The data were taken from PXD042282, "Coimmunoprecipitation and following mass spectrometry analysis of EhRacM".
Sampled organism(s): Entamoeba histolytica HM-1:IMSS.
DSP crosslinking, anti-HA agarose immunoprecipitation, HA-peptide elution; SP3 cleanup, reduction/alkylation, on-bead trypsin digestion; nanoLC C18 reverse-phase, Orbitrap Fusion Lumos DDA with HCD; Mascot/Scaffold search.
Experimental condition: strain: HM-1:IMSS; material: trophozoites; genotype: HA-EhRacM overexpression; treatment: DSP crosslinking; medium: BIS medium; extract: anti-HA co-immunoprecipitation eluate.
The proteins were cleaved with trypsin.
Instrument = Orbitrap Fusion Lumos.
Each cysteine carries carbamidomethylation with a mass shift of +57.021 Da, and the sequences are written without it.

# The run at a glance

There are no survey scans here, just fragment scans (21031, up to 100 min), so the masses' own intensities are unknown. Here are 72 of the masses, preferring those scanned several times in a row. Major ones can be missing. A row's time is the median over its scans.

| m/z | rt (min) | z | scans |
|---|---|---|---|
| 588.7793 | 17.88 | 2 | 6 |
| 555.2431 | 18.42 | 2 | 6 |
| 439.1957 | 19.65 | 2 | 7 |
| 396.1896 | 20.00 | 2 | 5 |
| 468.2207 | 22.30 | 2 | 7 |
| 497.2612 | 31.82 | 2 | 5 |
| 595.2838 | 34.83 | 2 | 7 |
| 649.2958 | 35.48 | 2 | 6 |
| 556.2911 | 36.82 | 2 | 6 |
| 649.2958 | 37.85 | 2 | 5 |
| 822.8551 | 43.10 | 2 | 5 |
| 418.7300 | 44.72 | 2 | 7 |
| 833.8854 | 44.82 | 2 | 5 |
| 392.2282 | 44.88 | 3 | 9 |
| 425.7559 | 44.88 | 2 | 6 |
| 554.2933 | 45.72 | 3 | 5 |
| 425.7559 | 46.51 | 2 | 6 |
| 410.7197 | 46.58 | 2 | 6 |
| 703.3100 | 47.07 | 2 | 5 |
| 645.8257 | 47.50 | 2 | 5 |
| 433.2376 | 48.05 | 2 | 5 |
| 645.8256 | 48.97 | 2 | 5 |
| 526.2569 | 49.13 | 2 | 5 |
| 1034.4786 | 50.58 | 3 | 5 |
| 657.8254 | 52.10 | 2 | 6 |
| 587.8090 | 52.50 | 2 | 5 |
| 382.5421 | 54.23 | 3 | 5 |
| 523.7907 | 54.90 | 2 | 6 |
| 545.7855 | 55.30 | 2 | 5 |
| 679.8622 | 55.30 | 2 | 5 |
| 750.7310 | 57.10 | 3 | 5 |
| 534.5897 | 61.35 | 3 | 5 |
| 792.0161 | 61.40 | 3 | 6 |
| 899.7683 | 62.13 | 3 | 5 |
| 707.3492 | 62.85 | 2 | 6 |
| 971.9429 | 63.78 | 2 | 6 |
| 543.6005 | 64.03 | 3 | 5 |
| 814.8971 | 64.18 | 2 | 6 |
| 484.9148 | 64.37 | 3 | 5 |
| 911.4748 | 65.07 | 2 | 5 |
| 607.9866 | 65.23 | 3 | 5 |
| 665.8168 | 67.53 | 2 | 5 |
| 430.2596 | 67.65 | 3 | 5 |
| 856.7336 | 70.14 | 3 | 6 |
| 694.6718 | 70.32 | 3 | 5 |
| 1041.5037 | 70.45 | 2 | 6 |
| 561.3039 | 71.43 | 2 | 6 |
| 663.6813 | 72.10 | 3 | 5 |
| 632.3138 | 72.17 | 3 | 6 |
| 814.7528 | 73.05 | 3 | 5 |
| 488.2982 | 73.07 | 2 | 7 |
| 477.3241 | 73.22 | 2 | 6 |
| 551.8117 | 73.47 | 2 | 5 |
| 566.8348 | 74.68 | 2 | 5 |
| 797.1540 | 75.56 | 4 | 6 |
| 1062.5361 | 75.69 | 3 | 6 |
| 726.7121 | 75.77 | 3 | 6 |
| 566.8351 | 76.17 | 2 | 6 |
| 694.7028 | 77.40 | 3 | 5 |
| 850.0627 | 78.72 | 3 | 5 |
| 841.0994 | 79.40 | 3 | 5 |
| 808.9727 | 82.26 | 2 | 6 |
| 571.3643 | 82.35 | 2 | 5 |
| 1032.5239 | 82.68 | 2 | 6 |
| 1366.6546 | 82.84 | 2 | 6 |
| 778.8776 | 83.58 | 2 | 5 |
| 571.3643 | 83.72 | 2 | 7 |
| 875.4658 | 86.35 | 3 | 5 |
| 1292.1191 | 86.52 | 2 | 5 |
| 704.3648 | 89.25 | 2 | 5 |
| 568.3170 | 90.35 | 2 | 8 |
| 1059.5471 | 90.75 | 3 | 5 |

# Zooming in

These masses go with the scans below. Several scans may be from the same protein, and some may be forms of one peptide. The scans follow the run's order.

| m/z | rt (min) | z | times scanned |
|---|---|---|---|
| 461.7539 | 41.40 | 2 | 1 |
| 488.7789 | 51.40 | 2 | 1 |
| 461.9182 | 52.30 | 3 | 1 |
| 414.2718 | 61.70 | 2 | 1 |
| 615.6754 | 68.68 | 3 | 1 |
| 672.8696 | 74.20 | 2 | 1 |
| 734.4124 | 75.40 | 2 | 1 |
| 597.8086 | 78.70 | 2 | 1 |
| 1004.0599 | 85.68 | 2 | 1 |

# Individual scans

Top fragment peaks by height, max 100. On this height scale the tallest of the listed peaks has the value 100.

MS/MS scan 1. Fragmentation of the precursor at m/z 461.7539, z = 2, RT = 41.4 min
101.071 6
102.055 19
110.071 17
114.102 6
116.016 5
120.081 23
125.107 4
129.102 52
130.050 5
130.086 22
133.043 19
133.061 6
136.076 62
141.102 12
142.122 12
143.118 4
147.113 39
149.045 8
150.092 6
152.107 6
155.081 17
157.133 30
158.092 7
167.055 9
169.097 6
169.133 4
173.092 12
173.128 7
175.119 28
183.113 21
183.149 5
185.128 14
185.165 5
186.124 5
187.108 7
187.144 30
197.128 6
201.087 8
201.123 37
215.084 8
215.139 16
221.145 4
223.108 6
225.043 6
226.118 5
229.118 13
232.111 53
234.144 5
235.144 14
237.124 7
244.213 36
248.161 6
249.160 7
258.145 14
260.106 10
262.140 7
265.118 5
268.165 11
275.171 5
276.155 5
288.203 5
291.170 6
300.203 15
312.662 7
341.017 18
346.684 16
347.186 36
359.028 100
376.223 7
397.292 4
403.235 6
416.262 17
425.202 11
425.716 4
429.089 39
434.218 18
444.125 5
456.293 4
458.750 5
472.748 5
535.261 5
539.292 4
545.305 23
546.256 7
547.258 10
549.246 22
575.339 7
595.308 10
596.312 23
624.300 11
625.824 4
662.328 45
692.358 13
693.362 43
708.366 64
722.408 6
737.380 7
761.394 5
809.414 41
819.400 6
Labelled peaks: y1 +R at 175.119, y2 +I at 288.203, y3 +Q at 416.262, y4 +E at 545.305, y5 +Y at 708.366, y6 +T at 809.414, b2 +LT at 215.139, y1-NH3 at 158.092, b2-H2O at 197.128, a2 at 187.144, Imm-Q at 101.071, Imm-E at 102.055, Imm-Y at 136.076
Ranking:
- LTYEQIR [0.99]
Source protein: Glycerophosphoryl diester phosphodiesterase, putative (EHI_189860, C4M708)

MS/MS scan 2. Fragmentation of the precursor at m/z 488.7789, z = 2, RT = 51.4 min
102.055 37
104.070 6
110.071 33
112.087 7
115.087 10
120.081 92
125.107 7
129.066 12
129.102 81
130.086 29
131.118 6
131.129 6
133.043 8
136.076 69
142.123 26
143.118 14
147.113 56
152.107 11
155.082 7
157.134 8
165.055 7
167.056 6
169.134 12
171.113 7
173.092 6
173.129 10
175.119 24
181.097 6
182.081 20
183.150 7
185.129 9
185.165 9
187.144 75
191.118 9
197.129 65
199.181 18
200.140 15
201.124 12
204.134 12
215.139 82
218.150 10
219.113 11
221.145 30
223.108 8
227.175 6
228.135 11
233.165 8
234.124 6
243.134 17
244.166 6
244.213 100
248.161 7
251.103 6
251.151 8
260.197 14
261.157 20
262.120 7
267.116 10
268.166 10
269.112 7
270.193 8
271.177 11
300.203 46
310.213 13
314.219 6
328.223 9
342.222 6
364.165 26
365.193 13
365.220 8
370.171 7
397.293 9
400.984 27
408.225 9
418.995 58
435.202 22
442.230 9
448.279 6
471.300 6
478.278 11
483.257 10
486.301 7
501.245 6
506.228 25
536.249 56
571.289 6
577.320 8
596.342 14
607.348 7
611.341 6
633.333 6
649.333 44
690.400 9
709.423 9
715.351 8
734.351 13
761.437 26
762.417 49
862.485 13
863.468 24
Labelled peaks: y1 +K at 147.113, y2 +G at 204.134, y3 +C at 364.165, y4 +A at 435.202, y5 +T at 536.249, y6 +L at 649.333, y7 +L at 762.417, y8 +T at 863.468, b2 +LT at 215.139, b3 +L at 328.223, y1-H2O at 129.102, y1-NH3 at 130.086, b2-H2O at 197.129, b3-H2O at 310.213, a2 at 187.144, Imm-C(cam) at 133.043
Ranking:
- LTLLTACGK [0.99]
Source protein: Adaptor protein (AP) family protein (EHI_058450, C4M5F2)

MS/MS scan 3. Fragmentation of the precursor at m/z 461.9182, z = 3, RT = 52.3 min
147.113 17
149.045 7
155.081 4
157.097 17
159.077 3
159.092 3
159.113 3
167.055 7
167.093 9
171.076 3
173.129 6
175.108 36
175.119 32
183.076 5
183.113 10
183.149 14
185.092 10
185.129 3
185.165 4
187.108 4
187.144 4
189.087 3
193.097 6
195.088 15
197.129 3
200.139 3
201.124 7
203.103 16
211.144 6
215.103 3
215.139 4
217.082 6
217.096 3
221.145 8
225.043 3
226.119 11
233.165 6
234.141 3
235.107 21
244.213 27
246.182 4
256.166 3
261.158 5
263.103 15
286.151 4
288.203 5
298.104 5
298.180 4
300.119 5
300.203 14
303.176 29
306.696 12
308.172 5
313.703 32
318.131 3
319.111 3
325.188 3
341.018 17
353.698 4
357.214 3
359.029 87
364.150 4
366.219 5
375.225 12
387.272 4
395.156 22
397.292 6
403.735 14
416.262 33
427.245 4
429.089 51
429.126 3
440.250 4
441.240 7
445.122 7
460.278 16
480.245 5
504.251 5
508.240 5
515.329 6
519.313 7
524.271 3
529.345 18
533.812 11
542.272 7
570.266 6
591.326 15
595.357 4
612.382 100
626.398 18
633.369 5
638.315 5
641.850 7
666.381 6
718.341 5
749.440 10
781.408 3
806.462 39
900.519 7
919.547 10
Labelled peaks: y1 +R at 175.119, y2 +I at 288.203, y3 +V at 387.272, y4 +Q at 515.329, y5 +P at 612.382, y5²⁺ at 306.696, y6 +H at 749.440, y6²⁺ at 375.225, y7 +G at 806.462, y7²⁺ at 403.735, y8 +L at 919.547, y8²⁺ at 460.278, y9²⁺ +F at 533.812, y10²⁺ +D at 591.326, y11²⁺ +T at 641.850, b2 +TT at 203.103, b3 +D at 318.131, y5-NH3 at 595.357, y5-NH3²⁺ at 298.180, b2-H2O at 185.092, b3-H2O at 300.119, a2 at 175.108, internal-LGH at 308.172, internal-PQV at 325.188, internal-TDF at 364.150
Ranking:
- TTDFLGHPQVIR [0.99]
Source protein: Glycerophosphoryl diester phosphodiesterase, putative (EHI_189860, C4M708)

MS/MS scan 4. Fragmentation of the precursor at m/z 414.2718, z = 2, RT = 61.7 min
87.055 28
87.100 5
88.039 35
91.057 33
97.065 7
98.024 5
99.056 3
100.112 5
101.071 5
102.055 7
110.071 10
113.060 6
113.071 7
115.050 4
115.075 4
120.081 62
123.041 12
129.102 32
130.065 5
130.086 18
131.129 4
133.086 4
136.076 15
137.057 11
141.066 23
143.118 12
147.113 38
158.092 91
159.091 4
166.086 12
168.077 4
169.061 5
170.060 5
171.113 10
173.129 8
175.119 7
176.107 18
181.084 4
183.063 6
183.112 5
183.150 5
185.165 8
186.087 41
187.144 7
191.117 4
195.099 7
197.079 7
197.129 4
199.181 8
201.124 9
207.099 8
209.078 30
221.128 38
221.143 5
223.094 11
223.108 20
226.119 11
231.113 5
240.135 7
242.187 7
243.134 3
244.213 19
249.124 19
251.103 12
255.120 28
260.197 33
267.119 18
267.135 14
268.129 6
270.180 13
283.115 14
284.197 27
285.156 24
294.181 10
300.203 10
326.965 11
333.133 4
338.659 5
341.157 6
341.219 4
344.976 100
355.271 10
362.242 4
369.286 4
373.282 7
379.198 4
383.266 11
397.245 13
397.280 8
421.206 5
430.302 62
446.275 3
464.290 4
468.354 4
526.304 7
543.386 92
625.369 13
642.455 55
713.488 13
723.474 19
Labelled peaks: y1 +K at 147.113, y2 +L at 260.197, y3 +L at 373.282, y4 +G at 430.302, y5 +L at 543.386, y6 +V at 642.455, y7 +A at 713.488, b2 +NA at 186.087, b3 +V at 285.156, y1-H2O at 129.102, y1-NH3 at 130.086, y2-H2O at 242.187, y3-H2O at 355.271, b2-H2O at 168.077, b2-NH3 at 169.061, b3-NH3 at 268.129, a1 at 87.055, a2 at 158.092, internal-VLG at 270.180, internal-AVL at 284.197, internal-AVLG at 341.219, internal-VLGL at 383.266, internal-LGLL at 397.280
Ranking:
- NAVLGLLK [0.99]
Source protein: Adaptor protein (AP) family protein (EHI_058450, C4M5F2)

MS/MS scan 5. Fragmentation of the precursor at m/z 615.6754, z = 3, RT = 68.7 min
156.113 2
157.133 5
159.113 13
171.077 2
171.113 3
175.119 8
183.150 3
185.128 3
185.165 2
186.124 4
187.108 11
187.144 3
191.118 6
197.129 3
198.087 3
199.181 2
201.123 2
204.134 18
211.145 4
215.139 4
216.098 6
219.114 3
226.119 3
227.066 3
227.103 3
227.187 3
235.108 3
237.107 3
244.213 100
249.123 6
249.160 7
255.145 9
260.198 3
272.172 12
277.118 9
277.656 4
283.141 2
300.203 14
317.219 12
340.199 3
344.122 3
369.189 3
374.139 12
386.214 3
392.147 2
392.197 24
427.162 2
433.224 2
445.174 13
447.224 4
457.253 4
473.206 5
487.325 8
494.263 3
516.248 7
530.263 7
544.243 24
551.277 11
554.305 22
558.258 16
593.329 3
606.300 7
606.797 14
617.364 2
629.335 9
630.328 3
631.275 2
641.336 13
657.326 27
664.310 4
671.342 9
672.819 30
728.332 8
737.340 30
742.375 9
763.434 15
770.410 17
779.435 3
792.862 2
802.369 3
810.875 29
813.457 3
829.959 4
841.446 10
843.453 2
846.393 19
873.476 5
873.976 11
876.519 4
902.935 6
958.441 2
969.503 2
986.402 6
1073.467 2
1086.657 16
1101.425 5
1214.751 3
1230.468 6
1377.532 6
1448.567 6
Labelled peaks: y2 +GK at 204.134, y3 +I at 317.219, y3²⁺ at 159.113, y5 +GI at 487.325, y7 +FE at 763.434, y8 +I at 876.519, y10 +PL at 1086.657, y11 +K at 1214.751, y14²⁺ +NND at 779.435, y15²⁺ +T at 829.959, y16²⁺ +S at 873.476, b2 +VS at 187.108, b9 at 969.503, y2-H2O at 186.124, b12-NH3²⁺ at 671.342, b16-NH3²⁺ at 841.446
Ranking:
- VSTNNDKPLIFEGIIGK [0.99]
Source protein: Vps53 N-terminal domain-containing protein (EHI_073620, C4LXM2)

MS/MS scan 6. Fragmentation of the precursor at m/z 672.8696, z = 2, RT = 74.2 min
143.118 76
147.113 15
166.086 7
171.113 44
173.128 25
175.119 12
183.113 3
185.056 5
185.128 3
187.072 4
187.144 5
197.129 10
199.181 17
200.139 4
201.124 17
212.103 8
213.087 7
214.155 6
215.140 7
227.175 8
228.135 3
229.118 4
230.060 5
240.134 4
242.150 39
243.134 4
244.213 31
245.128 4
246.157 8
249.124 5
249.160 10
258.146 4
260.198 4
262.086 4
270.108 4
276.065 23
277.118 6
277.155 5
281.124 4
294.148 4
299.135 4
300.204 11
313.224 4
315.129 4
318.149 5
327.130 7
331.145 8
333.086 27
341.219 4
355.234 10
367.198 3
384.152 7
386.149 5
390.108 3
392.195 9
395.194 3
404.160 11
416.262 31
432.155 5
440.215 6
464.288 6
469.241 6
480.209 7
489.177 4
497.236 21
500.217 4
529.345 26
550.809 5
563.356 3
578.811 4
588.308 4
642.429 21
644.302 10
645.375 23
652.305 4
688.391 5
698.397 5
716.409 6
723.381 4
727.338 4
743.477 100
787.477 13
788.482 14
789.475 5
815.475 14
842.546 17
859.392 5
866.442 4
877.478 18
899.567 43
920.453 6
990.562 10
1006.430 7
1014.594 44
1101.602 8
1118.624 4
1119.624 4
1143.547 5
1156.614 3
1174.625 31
Labelled peaks: y1 +R at 175.119, y2 +A at 246.157, y4 +GL at 416.262, y5 +L at 529.345, y6 +L at 642.429, y7 +T at 743.477, y8 +V at 842.546, y9 +G at 899.567, y10 +D at 1014.594, y11 +C at 1174.625, b2 +GI at 171.113, b3 +C at 331.145, y11-H2O at 1156.614, y11-H2O²⁺ at 578.811, a2 at 143.118, internal-VT-CO at 173.128, internal-VT-H2O at 183.113, internal-LA at 185.128, internal-TL-CO at 187.144, internal-TL-H2O at 197.129, internal-LL-CO at 199.181, internal-VT at 201.124, internal-TL at 215.140, internal-LL at 227.175, internal-GVT-H2O at 240.134, internal-GLA at 242.150, internal-GVT at 258.146, internal-CD at 276.065, internal-CDG at 333.086, internal-LGLA at 355.234, internal-CDGV at 432.155
Ranking:
- GICDGVTLLGLAR [0.99]
Source protein: Vps53 N-terminal domain-containing protein (EHI_073620, C4LXM2)

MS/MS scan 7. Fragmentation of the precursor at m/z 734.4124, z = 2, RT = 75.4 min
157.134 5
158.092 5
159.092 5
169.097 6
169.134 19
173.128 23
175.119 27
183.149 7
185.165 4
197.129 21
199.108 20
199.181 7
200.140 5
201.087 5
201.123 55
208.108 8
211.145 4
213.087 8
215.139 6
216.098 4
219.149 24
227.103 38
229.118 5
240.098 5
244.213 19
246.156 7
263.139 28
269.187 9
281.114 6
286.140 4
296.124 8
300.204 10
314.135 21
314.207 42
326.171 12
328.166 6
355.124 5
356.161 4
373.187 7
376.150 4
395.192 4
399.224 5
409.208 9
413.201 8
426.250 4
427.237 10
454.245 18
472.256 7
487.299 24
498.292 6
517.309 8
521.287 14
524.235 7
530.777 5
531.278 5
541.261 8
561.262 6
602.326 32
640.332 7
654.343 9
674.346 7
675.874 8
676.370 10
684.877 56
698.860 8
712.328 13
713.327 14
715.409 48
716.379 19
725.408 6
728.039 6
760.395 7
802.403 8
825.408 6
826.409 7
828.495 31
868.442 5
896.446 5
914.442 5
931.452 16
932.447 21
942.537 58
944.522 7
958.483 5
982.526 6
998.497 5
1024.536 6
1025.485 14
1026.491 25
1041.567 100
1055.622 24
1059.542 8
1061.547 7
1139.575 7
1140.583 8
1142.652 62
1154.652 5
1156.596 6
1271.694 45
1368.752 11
Labelled peaks: y1 +R at 175.119, y2 +A at 246.156, y4 +QL at 487.299, y5 +D at 602.326, y6 +I at 715.409, y7 +L at 828.495, y8 +N at 942.537, y9 +L at 1055.622, y10 +S at 1142.652, y11 +E at 1271.694, y12 +P at 1368.752, y12²⁺ at 684.877, b2 +VP at 197.129, b3 +E at 326.171, b4 +S at 413.201, b6 +LN at 640.332, y1-NH3 at 158.092, y12-H2O²⁺ at 675.874, y12-NH3²⁺ at 676.370, b4-H2O at 395.192, a2 at 169.134, p-H2O²⁺ at 725.408, internal-PES-H2O at 296.124, internal-PES at 314.135, internal-PESLN at 541.261, internal-PESLNL at 654.343
Ranking:
- VPESLNLIDQLAR [0.99]
Source protein: Uncharacterized protein (EHI_170380, C4M7K5)

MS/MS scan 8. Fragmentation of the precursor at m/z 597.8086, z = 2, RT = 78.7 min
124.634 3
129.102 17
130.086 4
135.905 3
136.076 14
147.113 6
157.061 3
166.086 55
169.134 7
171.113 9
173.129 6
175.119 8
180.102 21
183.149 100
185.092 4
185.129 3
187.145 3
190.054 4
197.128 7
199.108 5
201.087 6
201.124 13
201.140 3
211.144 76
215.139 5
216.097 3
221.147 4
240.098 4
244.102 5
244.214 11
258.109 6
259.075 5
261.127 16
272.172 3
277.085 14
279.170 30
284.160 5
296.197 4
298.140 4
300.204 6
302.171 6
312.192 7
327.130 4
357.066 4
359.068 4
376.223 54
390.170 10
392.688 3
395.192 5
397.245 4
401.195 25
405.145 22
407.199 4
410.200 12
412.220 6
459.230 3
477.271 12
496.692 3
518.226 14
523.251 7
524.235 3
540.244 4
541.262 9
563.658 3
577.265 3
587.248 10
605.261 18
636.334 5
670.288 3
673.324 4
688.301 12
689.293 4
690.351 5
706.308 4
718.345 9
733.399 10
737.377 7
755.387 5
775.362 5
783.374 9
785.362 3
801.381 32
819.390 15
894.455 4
Labelled peaks: y1 +F at 166.086, y2 +L at 279.170, y3 +P at 376.223, y4 +T at 477.271, b2 +LM[Oxidation] at 261.127, b3 +E at 390.170, b4 +Q at 518.226, b5 +S at 605.261, b6 +L at 718.345, b7 +T at 819.390, b2-CH4SO at 197.128, b5-CH4SO at 541.262, b5-H2O at 587.248, b7-H2O at 801.381, a5 at 577.265, a6 at 690.351, internal-SLT-H2O at 284.160, internal-SLT at 302.171, internal-LTP at 312.192, internal-M[Oxidation]EQ at 405.145
Ranking:
- LM[Oxidation]EQSLTPLF [0.99]
Source protein: Adaptor protein (AP) family protein (EHI_058450, C4M5F2)

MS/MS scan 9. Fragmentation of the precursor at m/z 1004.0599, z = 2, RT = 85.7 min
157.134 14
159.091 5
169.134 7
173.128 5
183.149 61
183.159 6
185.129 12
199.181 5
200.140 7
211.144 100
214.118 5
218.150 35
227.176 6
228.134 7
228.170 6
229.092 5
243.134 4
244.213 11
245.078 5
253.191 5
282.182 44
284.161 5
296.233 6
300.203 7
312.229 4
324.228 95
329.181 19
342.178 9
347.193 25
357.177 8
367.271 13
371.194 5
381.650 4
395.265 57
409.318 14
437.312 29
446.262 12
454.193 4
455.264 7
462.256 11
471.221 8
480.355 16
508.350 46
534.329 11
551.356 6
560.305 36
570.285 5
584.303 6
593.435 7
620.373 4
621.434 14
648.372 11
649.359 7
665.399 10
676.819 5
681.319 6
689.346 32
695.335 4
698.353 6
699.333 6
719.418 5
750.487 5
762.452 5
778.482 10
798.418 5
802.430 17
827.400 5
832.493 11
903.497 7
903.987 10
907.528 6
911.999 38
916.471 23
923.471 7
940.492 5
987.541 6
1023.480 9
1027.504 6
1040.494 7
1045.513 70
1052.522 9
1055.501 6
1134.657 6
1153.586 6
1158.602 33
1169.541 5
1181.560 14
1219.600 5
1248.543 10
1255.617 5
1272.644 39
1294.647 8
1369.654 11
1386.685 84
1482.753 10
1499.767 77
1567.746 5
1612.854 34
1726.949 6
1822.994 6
Labelled peaks: y2 +AK at 218.150, y3 +E at 347.193, y4 +V at 446.262, y5 +N at 560.305, y6 +E at 689.346, y7 +L at 802.430, y8 +N at 916.471, y9 +E at 1045.513, y10 +I at 1158.602, y11 +N at 1272.644, y12 +N at 1386.685, y13 +L at 1499.767, y14 +L at 1612.854, y16 +PL at 1822.994, y16²⁺ at 911.999, b2 +AL at 185.129, b3 +P at 282.182, b4 +L at 395.265, b5 +L at 508.350, b6 +L at 621.434, y2-H2O at 200.140, y3-H2O at 329.181, y9-H2O at 1027.504, y11-NH3 at 1255.617, y12-NH3 at 1369.654, y13-NH3 at 1482.753, y14-NH3²⁺ at 798.418, b8-NH3 at 832.493, a2 at 157.134, a4 at 367.271, a5 at 480.355, a6 at 593.435, internal-LP-CO at 183.149, internal-LL-CO at 199.181, internal-LP at 211.144, internal-NV at 214.118, internal-LL at 227.176, internal-LN at 228.134, internal-NN at 229.092, internal-IE at 243.134, internal-LPL at 324.228, internal-LNN at 342.178, internal-NIE at 357.177, internal-LPLL at 437.312, internal-LLNN at 455.264, internal-NNIE at 471.221, internal-PLLLN at 551.356, internal-PLLLNN at 665.399
Ranking:
- ALPLLLNNIENLENVEAK [0.99]
Source protein: Adaptor protein (AP) family protein (EHI_058450, C4M5F2)

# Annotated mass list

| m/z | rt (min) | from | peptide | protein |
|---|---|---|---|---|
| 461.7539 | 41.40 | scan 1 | LTYEQIR | Glycerophosphoryl diester phosphodiesterase, putative (C4M708) |
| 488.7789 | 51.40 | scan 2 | LTLLTACGK | Adaptor protein (AP) family protein (C4M5F2) |
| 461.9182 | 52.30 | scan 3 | TTDFLGHPQVIR | Glycerophosphoryl diester phosphodiesterase, putative (C4M708) |
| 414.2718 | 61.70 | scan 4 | NAVLGLLK | Adaptor protein (AP) family protein (C4M5F2) |
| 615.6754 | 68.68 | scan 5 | VSTNNDKPLIFEGIIGK | Vps53 N-terminal domain-containing protein (C4LXM2) |
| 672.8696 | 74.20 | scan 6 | GICDGVTLLGLAR | Vps53 N-terminal domain-containing protein (C4LXM2) |
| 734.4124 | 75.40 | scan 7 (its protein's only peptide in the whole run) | VPESLNLIDQLAR | Uncharacterized protein (C4M7K5) (rests on one peptide) |
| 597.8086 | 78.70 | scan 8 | LM[Oxidation]EQSLTPLF | Adaptor protein (AP) family protein (C4M5F2) |
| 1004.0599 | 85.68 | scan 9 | ALPLLLNNIENLENVEAK | Adaptor protein (AP) family protein (C4M5F2) |

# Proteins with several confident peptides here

- Scans 1 and 3: 2 peptides of Glycerophosphoryl diester phosphodiesterase, putative (EHI_189860, C4M708). These scans cover residues 199-210 and 216-222 of its 494 residues.
- Scans 2, 4, 8 and 9: 4 peptides of Adaptor protein (AP) family protein (EHI_058450, C4M5F2). These scans cover residues 173-180, 458-475, 512-520 and 865-874 of its 874 residues.
- Scans 5 and 6: 2 peptides of Vps53 N-terminal domain-containing protein (EHI_073620, C4LXM2). These scans cover residues 102-114 and 334-350 of its 713 residues.